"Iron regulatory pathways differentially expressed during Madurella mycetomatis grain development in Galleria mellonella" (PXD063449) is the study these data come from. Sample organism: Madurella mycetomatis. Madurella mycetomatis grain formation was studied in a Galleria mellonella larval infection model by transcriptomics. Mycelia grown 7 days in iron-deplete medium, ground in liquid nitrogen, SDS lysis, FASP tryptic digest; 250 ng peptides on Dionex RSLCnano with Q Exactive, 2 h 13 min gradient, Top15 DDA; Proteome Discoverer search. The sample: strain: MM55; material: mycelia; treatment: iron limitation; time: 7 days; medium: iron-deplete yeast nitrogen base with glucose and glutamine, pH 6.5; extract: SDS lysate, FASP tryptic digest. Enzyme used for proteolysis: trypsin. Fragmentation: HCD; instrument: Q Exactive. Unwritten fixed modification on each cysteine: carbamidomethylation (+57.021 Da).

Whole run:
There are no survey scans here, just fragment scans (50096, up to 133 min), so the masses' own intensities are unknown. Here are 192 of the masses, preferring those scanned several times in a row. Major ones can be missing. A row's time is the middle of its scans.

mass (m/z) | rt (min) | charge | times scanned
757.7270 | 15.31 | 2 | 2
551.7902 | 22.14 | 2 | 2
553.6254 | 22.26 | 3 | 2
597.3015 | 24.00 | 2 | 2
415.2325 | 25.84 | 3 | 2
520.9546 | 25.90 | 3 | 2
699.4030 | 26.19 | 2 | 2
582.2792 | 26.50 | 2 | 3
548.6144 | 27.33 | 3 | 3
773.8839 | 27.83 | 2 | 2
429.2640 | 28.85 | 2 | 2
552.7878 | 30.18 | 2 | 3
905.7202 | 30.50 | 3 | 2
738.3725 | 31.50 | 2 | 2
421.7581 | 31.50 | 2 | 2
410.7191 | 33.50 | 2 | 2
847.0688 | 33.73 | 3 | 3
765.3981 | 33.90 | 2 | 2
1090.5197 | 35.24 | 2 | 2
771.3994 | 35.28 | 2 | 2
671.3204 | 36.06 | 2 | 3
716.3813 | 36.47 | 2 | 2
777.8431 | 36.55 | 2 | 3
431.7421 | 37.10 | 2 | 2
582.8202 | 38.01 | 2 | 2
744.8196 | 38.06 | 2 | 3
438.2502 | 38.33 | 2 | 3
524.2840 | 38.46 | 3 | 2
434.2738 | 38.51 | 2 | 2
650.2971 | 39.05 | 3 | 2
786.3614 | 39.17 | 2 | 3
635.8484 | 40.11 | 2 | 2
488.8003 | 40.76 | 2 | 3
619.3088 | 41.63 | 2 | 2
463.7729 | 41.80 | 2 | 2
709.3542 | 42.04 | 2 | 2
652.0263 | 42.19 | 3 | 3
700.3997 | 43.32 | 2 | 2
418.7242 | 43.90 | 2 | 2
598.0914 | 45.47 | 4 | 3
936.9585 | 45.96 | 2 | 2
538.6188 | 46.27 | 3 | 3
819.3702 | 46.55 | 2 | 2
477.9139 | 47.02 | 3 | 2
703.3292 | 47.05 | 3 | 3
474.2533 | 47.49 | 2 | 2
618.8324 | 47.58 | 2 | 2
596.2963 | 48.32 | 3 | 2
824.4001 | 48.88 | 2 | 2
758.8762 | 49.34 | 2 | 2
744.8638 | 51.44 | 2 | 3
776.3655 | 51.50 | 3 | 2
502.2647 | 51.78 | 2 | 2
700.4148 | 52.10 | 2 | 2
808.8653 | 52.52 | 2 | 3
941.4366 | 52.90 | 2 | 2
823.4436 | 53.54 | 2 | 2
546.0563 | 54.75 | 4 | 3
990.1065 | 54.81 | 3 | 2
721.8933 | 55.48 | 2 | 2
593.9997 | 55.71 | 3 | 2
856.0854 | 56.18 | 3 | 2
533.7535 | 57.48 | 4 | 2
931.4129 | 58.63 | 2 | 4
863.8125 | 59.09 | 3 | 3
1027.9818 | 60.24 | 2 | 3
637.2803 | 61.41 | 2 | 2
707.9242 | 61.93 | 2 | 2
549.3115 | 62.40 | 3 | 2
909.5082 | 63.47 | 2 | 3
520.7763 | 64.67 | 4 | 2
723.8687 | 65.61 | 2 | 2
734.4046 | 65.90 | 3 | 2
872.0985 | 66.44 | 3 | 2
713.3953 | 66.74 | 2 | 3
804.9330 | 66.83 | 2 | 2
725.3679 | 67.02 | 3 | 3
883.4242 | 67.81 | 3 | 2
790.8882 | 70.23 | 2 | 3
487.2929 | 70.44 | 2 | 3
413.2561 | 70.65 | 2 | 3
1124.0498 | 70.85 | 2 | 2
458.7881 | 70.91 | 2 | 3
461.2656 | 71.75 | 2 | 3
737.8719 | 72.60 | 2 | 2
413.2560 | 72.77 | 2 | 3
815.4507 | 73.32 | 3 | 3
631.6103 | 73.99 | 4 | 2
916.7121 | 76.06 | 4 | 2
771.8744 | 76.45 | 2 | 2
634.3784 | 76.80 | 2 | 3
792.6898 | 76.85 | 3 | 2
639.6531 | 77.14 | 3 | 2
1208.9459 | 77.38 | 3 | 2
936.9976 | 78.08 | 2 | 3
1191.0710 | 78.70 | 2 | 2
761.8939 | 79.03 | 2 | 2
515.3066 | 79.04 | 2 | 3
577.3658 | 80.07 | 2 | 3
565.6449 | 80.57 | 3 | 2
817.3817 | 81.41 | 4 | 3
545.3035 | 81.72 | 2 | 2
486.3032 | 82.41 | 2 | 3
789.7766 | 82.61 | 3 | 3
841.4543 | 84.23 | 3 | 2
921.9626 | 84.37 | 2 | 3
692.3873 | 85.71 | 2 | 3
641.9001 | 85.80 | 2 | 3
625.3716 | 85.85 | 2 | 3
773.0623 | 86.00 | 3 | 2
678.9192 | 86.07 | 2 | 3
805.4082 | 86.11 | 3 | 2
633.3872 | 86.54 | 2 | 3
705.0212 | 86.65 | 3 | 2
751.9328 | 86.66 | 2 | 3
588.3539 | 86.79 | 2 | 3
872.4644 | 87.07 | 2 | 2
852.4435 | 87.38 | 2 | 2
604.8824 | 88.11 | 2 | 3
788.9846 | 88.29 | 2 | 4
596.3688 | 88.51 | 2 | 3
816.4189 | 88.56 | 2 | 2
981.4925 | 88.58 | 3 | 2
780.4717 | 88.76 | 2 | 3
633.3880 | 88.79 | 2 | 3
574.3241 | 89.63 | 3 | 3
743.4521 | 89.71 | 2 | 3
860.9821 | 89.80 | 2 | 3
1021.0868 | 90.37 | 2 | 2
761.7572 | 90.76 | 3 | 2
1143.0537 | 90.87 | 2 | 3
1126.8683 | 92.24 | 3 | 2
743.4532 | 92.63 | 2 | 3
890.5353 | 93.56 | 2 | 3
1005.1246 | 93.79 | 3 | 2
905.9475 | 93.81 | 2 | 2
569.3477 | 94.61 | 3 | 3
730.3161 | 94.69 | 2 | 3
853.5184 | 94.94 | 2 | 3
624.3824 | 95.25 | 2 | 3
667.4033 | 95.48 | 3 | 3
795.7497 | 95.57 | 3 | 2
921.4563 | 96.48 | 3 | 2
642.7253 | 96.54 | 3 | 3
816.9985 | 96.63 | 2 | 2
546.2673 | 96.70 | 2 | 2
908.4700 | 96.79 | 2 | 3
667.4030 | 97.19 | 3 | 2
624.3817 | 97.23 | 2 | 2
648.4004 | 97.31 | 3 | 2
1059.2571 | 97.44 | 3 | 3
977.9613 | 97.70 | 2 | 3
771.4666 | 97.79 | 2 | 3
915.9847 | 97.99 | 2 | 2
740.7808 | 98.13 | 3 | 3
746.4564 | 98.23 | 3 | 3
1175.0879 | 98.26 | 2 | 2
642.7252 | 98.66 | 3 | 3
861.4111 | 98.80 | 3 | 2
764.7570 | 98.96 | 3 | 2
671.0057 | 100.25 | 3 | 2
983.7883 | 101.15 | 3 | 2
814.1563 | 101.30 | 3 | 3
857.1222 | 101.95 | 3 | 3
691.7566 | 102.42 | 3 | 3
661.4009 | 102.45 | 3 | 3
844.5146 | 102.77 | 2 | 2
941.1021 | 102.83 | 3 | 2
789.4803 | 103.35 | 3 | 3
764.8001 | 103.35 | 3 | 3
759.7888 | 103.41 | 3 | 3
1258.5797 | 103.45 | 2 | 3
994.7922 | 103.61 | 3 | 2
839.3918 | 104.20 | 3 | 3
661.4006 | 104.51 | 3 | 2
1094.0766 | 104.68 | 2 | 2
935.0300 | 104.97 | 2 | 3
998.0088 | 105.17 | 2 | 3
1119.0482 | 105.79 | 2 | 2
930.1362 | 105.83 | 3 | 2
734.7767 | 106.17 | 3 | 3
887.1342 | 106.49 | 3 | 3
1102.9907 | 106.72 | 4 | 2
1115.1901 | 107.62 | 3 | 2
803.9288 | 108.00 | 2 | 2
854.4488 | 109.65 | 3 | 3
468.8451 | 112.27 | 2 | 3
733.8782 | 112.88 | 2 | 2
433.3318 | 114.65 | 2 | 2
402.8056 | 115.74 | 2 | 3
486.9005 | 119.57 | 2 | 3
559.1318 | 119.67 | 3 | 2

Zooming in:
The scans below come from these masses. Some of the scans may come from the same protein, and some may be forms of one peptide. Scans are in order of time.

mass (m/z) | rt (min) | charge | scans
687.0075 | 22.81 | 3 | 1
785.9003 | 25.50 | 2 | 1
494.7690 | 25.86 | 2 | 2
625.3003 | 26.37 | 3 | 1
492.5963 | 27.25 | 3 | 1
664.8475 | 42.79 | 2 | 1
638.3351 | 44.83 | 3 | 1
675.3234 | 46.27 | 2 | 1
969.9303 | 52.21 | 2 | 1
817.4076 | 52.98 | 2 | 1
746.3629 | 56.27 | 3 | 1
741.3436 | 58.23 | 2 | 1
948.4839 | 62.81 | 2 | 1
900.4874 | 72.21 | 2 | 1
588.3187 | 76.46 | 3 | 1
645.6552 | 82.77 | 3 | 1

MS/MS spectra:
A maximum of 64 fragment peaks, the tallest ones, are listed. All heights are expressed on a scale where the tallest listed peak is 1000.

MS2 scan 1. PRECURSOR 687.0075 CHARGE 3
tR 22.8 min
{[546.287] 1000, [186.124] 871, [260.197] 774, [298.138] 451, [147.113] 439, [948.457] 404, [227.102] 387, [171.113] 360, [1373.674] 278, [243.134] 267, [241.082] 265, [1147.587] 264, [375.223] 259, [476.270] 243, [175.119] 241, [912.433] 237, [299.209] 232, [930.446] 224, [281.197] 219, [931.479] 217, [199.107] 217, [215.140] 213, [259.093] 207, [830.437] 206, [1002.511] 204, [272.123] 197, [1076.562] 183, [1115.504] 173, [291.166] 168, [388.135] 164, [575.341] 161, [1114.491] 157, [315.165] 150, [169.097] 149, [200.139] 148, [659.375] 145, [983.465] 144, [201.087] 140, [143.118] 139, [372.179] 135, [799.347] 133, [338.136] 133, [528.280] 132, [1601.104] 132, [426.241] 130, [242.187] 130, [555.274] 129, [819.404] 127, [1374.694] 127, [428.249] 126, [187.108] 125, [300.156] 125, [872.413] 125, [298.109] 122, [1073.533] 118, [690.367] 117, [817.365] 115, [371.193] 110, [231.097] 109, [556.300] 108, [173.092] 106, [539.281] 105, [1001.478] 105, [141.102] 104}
Possible peptides:
#1 GKIEEEPEAKEEDVTDLK | very strong, 99%
Annotation:
ion	m/z
y1+	147.113
y2+	260.197
y3+	375.223
y4+	476.270
y5+	575.341
y6+	690.367
y7+	819.404
y8+	948.457
y9+	1076.562
y10+	1147.587
y12+	1373.674
y17++	1001.478
b2+	186.124
b3+	299.209
b4+	428.249
b8+	912.433
b9+	983.465
y2-H2O+	242.187
y8-H2O+	930.446
b2-NH3+	169.097
b3-H2O+	281.197
b3-H2O++	141.102
b5-H2O+	539.281
internal-EA-CO	173.092
internal-EP-CO	199.107
internal-AK	200.139
internal-EA	201.087
internal-IE-CO	215.140
internal-EP	227.102
internal-EE-CO	231.097
internal-EE-H2O	241.082
internal-IE	243.134
internal-EE	259.093
internal-PEA	298.138
internal-IEE	372.179
internal-EEE	388.135
internal-PEAKE	555.274

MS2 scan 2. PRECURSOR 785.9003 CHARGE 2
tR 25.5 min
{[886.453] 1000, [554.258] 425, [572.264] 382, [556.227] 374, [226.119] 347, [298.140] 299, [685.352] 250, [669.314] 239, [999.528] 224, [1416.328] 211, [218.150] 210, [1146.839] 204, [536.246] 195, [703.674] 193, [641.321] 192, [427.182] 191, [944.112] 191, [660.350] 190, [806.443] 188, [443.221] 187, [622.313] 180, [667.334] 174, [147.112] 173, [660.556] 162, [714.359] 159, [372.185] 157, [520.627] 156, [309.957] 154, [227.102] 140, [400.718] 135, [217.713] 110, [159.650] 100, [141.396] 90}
Possible peptides:
#1 EADKQIPEAEELAK | strong, 90%
Annotation:
ion	m/z
y1+	147.112
y2+	218.150
y6+	660.350
y8+	886.453
y9+	999.528
b5+	572.264
b6+	685.352
b4-NH3+	427.182
b5-H2O+	554.258
b6-H2O+	667.334
internal-PE	227.102
internal-PEA	298.140
internal-DKQ	372.185
internal-ADKQ	443.221

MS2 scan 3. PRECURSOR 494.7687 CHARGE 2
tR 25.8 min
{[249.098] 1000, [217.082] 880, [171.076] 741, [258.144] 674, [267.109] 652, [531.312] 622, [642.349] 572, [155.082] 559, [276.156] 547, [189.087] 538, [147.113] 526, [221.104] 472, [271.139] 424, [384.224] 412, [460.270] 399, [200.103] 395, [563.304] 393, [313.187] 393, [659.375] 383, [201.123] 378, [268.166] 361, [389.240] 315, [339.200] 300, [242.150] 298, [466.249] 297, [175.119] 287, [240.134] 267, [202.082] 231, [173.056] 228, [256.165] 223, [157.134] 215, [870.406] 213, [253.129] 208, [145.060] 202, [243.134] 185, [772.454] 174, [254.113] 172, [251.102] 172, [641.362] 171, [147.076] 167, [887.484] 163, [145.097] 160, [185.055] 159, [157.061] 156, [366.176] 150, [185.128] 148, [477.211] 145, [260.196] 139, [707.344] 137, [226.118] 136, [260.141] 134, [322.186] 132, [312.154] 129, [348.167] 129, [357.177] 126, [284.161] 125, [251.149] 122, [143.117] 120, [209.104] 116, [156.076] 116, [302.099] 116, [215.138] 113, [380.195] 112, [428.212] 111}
Possible peptides:
#1 TDIQAAIEK | very strong, 99%
Annotation:
ion	m/z
y1+	147.113
y2+	276.156
y3+	389.240
y5+	531.312
y6+	659.375
y7+	772.454
y8+	887.484
b2+	217.082
y2-H2O+	258.144
y6-H2O+	641.362
y6-NH3+	642.349
b3-H2O+	312.154
a2+	189.087
internal-AAI	256.165
internal-QAA	271.139
internal-IQA	313.187
internal-DIQ	357.177
internal-IQAA	384.224
internal-DIQA	428.212

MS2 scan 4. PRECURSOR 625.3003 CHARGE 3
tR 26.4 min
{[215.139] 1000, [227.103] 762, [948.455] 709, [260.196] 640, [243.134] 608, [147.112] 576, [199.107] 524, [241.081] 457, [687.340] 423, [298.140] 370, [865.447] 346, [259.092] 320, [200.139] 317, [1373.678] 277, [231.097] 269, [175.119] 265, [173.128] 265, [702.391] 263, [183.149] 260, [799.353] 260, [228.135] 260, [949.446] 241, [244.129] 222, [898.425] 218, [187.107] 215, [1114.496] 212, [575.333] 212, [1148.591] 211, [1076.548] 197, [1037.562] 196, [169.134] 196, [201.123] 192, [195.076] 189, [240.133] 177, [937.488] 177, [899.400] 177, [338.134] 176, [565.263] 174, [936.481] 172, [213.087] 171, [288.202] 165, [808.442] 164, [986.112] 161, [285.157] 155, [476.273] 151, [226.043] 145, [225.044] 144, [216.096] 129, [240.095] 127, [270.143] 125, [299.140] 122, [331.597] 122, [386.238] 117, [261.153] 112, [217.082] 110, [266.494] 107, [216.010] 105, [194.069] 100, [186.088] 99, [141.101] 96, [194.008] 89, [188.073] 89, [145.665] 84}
Relative to scan 1, the neutral mass is about 185.12 Da lighter. Recurring here: scan 1's y1+, y2+, y4+, y5+, y8+, y9+ and y12+. Moved by the same mass: that scan's b4+ to 243.134 (b2+ here).
Possible peptides:
#1 IEEEPEAKEEDVTDLK | very strong, 99%
Annotation:
ion	m/z
y1+	147.112
y2+	260.196
y4+	476.273
y5+	575.333
y8+	948.455
y9+	1076.548
y12+	1373.678
y12++	687.340
b2+	243.134
a2+	215.139
internal-PEA	298.140

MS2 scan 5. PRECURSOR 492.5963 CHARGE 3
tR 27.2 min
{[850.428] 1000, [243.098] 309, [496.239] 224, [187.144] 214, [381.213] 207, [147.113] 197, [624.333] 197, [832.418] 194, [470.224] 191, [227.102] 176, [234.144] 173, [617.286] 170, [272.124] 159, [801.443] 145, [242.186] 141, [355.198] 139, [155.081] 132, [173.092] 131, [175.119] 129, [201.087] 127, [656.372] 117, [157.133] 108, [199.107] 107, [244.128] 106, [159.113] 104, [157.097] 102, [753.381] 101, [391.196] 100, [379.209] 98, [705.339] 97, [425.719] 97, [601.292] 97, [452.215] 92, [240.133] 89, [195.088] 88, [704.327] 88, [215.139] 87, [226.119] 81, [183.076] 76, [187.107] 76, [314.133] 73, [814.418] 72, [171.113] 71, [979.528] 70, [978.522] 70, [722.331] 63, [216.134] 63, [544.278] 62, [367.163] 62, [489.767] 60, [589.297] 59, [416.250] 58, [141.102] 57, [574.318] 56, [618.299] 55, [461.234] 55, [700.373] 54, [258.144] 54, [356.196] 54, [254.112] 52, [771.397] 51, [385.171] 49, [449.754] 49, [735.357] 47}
Possible peptides:
#1 (+42.01)-AEAALKPEKDFSK | very strong, 99%
Annotation:
ion	m/z
y1+	147.113
y2+	234.144
y3+	381.213
y4+	496.239
y5+	624.333
y6+	753.381
y7+	850.428
y7++	425.719
y8+	978.522
y8++	489.767
b2+	243.098
b3+	314.133
b4+	385.171
y2-H2O+	216.134
y7-H2O+	832.418
b4-H2O+	367.163
internal-EA-CO	173.092
internal-EA-H2O	183.076
internal-PE-CO	199.107
internal-EA	201.087
internal-PE	227.102
internal-EK-H2O	240.133
internal-LK	242.186
internal-KD	244.128
internal-EAA-H2O	254.112
internal-EK	258.144
internal-EAA	272.124
internal-KPE	355.198
internal-KDF	391.196
internal-PEKD	470.224
internal-PEKDFS	704.327
y8+ isotope	979.528

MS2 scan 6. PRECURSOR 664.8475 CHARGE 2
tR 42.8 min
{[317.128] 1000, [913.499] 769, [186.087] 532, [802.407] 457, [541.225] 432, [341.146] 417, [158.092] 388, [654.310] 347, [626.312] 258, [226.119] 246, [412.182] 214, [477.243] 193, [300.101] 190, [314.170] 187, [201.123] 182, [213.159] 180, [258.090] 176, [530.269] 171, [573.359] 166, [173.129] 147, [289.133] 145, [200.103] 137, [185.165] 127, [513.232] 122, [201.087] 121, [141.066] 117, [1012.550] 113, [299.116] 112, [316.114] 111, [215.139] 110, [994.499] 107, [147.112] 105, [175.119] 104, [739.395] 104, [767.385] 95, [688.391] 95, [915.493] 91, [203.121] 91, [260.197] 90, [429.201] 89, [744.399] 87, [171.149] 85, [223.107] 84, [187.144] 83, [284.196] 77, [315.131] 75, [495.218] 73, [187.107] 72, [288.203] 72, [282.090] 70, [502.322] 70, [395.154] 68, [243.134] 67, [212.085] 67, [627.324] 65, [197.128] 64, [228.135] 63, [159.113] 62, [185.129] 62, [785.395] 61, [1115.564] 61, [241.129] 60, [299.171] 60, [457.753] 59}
Possible peptides:
#1 NAMVPQDAELLK | very strong, 99%
Annotation:
ion	m/z
y1+	147.112
y2+	260.197
y4+	502.322
y5+	573.359
y6+	688.391
y8+	913.499
b2+	186.087
b3+	317.128
b3-H2O+	299.116
b3-NH3+	300.101
a2+	158.092
a3+	289.133
internal-AEL	314.170
internal-QDA	315.131
internal-DAE	316.114
internal-PQD	341.146
internal-PQDA	412.182
internal-DAEL	429.201
internal-PQDAE	541.225
internal-PQDAEL	654.310

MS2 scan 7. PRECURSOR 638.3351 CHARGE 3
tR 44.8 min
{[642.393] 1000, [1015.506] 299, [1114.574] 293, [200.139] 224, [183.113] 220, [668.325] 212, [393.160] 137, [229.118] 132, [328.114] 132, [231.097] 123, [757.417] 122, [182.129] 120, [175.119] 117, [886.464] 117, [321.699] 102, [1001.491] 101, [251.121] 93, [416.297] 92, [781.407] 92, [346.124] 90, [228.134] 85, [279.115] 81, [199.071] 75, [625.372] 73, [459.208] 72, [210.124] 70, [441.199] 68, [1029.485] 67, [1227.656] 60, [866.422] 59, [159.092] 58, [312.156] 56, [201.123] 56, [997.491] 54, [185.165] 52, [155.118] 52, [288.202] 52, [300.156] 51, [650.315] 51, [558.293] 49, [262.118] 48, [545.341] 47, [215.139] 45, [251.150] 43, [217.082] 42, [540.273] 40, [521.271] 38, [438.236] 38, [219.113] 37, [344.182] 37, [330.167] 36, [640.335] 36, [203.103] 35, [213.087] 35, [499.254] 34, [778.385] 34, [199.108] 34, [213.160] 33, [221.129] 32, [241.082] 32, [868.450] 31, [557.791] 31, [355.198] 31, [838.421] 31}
Possible peptides:
#1 QVLDTEIVEEDPEKLR | very strong, 99%
Annotation:
ion	m/z
y1+	175.119
y2+	288.202
y3+	416.297
y4+	545.341
y5+	642.393
y5++	321.699
y6+	757.417
y7+	886.464
y8+	1015.506
y9+	1114.574
y9++	557.791
y10+	1227.656
b2+	228.134
y5-NH3+	625.372
y7-H2O+	868.450
y8-H2O+	997.491
y8-H2O++	499.254
y13-NH3++	778.385
b2-H2O+	210.124
b4-H2O+	438.236
b6-H2O+	668.325
b7-H2O+	781.407
a2+	200.139
internal-VL-CO	185.165
internal-DT-H2O	199.071
internal-LD-CO	201.123
internal-TE-CO	203.103
internal-DP	213.087
internal-VL	213.160
internal-DT	217.082
internal-LD	229.118
internal-TE	231.097
internal-LDT-H2O	312.156
internal-DTE-H2O	328.114
internal-LDT	330.167
internal-TEI	344.182
internal-DTE	346.124
internal-PEK	355.198
internal-LDTE	459.208

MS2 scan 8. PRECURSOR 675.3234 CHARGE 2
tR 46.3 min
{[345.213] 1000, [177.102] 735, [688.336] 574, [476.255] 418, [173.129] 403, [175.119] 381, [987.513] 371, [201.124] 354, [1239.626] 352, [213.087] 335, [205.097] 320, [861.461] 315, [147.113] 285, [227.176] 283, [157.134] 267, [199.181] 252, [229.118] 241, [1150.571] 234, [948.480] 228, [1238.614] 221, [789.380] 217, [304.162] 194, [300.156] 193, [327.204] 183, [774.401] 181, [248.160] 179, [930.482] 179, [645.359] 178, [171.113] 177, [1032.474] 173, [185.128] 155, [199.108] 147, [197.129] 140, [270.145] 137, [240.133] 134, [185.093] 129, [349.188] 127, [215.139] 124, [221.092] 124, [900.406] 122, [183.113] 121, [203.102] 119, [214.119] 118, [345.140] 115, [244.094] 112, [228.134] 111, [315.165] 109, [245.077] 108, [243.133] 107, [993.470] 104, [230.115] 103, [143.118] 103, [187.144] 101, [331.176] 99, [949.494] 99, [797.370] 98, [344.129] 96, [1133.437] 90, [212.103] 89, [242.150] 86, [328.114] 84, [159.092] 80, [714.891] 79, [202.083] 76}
Possible peptides:
#1 GFLDQTPDMPTK | very strong, 99%
Annotation:
ion	m/z
y1+	147.113
y2+	248.160
y3+	345.213
y4+	476.255
y6+	688.336
y7+	789.380
y9+	1032.474
b2+	205.097
y3-H2O+	327.204
y8-NH3+	900.406
a2+	177.102
internal-PDM	344.129
internal-DQT	345.140

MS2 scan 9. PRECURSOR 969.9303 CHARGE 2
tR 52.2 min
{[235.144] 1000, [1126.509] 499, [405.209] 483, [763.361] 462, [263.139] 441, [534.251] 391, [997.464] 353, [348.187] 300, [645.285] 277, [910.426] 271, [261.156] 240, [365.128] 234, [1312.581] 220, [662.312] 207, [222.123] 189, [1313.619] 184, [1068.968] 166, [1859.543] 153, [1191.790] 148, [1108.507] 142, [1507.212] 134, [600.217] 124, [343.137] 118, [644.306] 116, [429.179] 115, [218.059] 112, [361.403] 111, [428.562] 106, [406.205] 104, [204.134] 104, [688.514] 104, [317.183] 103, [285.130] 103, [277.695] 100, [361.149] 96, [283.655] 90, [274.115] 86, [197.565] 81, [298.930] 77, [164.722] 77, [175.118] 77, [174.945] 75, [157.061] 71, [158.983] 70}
Possible peptides:
#1 YVFGCSVESFTQEGSGGK | very strong, 99%
Annotation:
ion	m/z
y2+	204.134
y3+	261.156
y4+	348.187
y5+	405.209
y6+	534.251
y7+	662.312
y8+	763.361
y9+	910.426
y10+	997.464
y11+	1126.509
b2+	263.139
y7-H2O+	644.306
y7-NH3+	645.285
a2+	235.144
internal-GC	218.059
internal-FGC	365.128

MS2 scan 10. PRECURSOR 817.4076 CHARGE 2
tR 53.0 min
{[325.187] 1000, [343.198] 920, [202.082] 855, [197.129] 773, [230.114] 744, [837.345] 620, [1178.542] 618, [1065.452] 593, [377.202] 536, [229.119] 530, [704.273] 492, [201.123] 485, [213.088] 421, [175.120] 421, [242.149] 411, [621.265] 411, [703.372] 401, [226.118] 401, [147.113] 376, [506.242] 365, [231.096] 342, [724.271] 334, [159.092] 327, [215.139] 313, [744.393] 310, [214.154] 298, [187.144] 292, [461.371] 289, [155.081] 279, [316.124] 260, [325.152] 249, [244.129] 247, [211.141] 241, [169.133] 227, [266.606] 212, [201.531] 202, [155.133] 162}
Possible peptides:
#1 LTQLLDLSEDETEK | strong, 90%
Annotation:
ion	m/z
y1+	147.113
y3+	377.202
y4+	506.242
y5+	621.265
y7+	837.345
y9+	1065.452
y10+	1178.542
b2+	215.139
b3+	343.198
b2-H2O+	197.129
b3-H2O+	325.187
a2+	187.144
internal-LS	201.123
internal-ET-H2O	213.088
internal-QL-CO	214.154
internal-LD	229.119
internal-TQ	230.114
internal-ET	231.096
internal-QL	242.149

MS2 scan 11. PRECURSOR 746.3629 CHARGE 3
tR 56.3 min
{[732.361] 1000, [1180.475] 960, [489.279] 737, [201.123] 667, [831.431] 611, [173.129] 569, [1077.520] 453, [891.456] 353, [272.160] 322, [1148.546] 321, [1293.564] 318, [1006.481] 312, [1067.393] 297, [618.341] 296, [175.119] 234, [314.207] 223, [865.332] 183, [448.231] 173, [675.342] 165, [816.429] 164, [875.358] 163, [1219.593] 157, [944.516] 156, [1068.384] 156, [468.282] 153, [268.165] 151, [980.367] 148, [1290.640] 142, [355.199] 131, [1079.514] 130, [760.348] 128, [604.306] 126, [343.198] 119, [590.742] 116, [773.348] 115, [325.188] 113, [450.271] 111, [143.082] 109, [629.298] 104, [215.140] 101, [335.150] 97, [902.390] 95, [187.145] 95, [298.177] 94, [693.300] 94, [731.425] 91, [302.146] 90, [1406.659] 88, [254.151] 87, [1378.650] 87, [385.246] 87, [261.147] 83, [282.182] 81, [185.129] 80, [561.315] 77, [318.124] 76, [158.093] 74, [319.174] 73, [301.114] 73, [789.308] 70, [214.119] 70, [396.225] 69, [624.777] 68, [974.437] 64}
Possible peptides:
#1 LSDGREDEYDLLVGADGIGSR | very strong, 99%
Annotation:
ion	m/z
y1+	175.119
y3+	319.174
y5+	489.279
y6+	604.306
y7+	675.342
y8+	732.361
y9+	831.431
y10+	944.516
b2+	201.123
b7+	773.348
b8+	902.390
b10+	1180.475
b10++	590.742
b11+	1293.564
y1-NH3+	158.093
y3-NH3+	302.146
a2+	173.129
internal-GADG	301.114

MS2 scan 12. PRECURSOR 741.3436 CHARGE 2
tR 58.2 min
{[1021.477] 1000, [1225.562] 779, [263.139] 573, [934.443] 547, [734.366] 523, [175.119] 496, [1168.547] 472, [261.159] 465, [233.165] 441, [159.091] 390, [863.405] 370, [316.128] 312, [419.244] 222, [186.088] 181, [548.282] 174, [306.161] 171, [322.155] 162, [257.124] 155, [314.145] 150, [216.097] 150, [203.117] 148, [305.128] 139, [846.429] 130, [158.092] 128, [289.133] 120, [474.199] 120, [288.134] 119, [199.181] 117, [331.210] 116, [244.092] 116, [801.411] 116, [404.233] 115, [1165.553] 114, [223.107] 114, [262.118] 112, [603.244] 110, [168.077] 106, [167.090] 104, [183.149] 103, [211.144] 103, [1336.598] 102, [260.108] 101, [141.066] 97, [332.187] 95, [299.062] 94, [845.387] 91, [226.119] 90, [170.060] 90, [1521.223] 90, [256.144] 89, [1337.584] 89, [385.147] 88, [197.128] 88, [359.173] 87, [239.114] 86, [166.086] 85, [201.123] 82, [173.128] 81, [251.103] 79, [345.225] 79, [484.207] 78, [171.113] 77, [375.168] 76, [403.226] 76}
Possible peptides:
#1 GAQGFSAEWEIMR | very strong, 99%
Annotation:
ion	m/z
y1+	175.119
y2+	306.161
y3+	419.244
y4+	548.282
y5+	734.366
y6+	863.405
y7+	934.443
y8+	1021.477
y9+	1168.547
y10+	1225.562
b3+	257.124
b4+	314.145
y1-NH3+	158.092
y2-NH3+	289.133
y6-H2O+	845.387
y11-NH3+	1336.598
b3-H2O+	239.114
internal-QG	186.088
internal-EW-CO	288.134
internal-EW	316.128
internal-SAEW	474.199
Imm-W	159.091

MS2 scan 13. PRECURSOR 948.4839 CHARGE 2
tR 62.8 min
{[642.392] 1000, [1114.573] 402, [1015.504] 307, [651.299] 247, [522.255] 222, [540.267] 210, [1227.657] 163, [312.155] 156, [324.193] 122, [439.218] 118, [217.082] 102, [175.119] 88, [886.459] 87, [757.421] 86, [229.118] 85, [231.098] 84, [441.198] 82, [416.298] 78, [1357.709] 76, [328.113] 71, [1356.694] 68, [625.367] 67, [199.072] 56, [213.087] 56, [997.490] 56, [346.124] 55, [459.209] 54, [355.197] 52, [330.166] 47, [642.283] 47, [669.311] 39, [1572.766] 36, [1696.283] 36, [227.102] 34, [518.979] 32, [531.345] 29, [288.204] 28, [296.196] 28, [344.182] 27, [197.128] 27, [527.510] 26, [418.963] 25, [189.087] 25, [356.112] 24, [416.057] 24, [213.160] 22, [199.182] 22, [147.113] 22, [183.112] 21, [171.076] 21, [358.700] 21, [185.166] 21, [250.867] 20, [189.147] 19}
Relative to scan 7, the neutral mass is about 17.03 Da lighter. The peaks in common include that scan's y2+, y3+, y5+, y6+, y7+, y8+, y9+ and y10+.
Possible peptides:
#1 (-17.03)-QVLDTEIVEEDPEKLR | very strong, 99%
Annotation:
ion	m/z
y1+	175.119
y2+	288.204
y3+	416.298
y5+	642.392
y6+	757.421
y7+	886.459
y8+	1015.504
y9+	1114.573
y10+	1227.657
y11+	1356.694
y13+	1572.766
b3+	324.193
b4+	439.218
b5+	540.267
b6+	669.311
y5-NH3+	625.367
y8-H2O+	997.490
b5-H2O+	522.255
b6-H2O+	651.299
a2+	183.112
a3+	296.196
internal-VL-CO	185.166
internal-DT-CO	189.087
internal-DT-H2O	199.072
internal-DP	213.087
internal-VL	213.160
internal-DT	217.082
internal-PE	227.102
internal-LD	229.118
internal-TE	231.098
internal-LDT-H2O	312.155
internal-DTE-H2O	328.113
internal-LDT	330.166
internal-TEI	344.182
internal-DTE	346.124
internal-PEK	355.197
internal-LDTE	459.209
y11+ isotope	1357.709

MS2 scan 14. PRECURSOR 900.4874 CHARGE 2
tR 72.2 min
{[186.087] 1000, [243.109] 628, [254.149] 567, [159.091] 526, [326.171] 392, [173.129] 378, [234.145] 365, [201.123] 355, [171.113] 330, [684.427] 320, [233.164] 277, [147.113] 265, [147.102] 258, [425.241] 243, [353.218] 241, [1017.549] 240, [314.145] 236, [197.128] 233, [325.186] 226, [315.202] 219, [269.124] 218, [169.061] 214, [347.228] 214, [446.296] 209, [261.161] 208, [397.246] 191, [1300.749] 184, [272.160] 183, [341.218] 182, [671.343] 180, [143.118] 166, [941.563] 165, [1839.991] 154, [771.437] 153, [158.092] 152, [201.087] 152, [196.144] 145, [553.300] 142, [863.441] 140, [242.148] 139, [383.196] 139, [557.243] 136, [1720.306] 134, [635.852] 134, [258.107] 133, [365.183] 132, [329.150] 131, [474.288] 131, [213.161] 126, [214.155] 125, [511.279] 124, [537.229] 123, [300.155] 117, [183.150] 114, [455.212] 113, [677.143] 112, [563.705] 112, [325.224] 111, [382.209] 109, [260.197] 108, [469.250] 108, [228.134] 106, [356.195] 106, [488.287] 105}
Possible peptides:
#1 NAGAWGLLNDQTLVLSK | very strong, 99%
Annotation:
ion	m/z
y1+	147.113
y2+	234.145
y3+	347.228
y4+	446.296
y9+	1017.549
y12+	1300.749
b2+	186.087
b3+	243.109
b4+	314.145
b6+	557.243
b2-NH3+	169.061
a2+	158.092
internal-LLN	341.218
Imm-W	159.091

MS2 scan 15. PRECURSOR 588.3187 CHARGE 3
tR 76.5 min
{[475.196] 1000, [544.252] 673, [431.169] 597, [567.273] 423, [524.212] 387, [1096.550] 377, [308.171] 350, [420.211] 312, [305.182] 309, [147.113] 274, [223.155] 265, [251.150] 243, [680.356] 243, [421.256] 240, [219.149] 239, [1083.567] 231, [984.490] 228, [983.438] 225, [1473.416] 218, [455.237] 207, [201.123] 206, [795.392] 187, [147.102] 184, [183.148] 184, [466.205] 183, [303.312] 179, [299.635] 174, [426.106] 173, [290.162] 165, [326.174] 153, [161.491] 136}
Possible peptides:
#1 VFGLHLLSTDIFDSAK | strong, 90%
Annotation:
ion	m/z
y1+	147.113
y3+	305.182
y4+	420.211
y5+	567.273
y6+	680.356
y7+	795.392
y10+	1096.550
b10+	1083.567
y2-NH3+	201.123
a2+	219.149
internal-GLH	308.171
internal-GLHL	421.256
internal-FGLH	455.237

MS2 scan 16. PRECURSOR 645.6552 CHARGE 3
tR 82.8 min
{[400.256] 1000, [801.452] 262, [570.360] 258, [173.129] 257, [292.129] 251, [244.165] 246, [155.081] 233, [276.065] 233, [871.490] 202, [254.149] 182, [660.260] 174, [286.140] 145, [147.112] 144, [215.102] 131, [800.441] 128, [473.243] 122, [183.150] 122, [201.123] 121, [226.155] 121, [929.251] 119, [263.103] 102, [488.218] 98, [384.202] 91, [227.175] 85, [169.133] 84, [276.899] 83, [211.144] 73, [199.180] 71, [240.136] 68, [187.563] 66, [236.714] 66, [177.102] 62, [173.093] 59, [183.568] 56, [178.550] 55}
Possible peptides:
#1 GDLCDVLYQATEGLPGVK | strong, 90%
Annotation:
ion	m/z
y1+	147.112
y4+	400.256
y6+	570.360
y8+	800.441
y9+	871.490
b3+	286.140
b6+	660.260
internal-PGV	254.149
internal-LCDV	488.218

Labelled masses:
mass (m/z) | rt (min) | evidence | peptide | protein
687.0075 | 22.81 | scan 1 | GKIEEEPEAKEEDVTDLK | PCI domain-containing protein (A0A175VPX2)
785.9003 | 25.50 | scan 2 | EADKQIPEAEELAK | PCI domain-containing protein (A0A175VPX2)
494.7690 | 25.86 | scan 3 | TDIQAAIEK | PCI domain-containing protein (A0A175VPX2)
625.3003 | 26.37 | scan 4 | IEEEPEAKEEDVTDLK | PCI domain-containing protein (A0A175VPX2)
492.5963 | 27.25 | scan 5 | (+42.01)-AEAALKPEKDFSK | PCI domain-containing protein (A0A175VPX2)
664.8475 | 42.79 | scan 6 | NAMVPQDAELLK | PCI domain-containing protein (A0A175VPX2)
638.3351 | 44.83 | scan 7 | QVLDTEIVEEDPEKLR | PCI domain-containing protein (A0A175VPX2)
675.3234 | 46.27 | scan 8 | GFLDQTPDMPTK | PCI domain-containing protein (A0A175VPX2)
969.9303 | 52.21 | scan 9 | YVFGCSVESFTQEGSGGK | Kynurenine 3-monooxygenase (A0A175W1I4)
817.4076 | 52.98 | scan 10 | LTQLLDLSEDETEK | PCI domain-containing protein (A0A175VPX2)
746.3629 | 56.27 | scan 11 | LSDGREDEYDLLVGADGIGSR | Kynurenine 3-monooxygenase (A0A175W1I4)
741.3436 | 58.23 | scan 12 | GAQGFSAEWEIMR | Kynurenine 3-monooxygenase (A0A175W1I4)
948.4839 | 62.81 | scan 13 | (-17.03)-QVLDTEIVEEDPEKLR | PCI domain-containing protein (A0A175VPX2)
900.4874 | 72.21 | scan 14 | NAGAWGLLNDQTLVLSK | PCI domain-containing protein (A0A175VPX2)
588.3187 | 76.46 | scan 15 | VFGLHLLSTDIFDSAK | PCI domain-containing protein (A0A175VPX2)
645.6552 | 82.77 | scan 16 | GDLCDVLYQATEGLPGVK | Kynurenine 3-monooxygenase (A0A175W1I4)

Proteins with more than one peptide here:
- Scans 1, 2, 3, 4, 5, 6, 7, 8, 10, 13, 14 and 15: 11 peptides of PCI domain-containing protein (MMYC01_210417, A0A175VPX2). These scans cover residues 2-37, 67-83, 101-112, 227-244, 270-285, 317-328, 344-359 and 398-411 of its 489 residues.
- Scans 9, 11, 12 and 16: 4 peptides of Kynurenine 3-monooxygenase (MMYC01_201635, A0A175W1I4). These scans cover residues 102-150 and 155-175 of its 439 residues.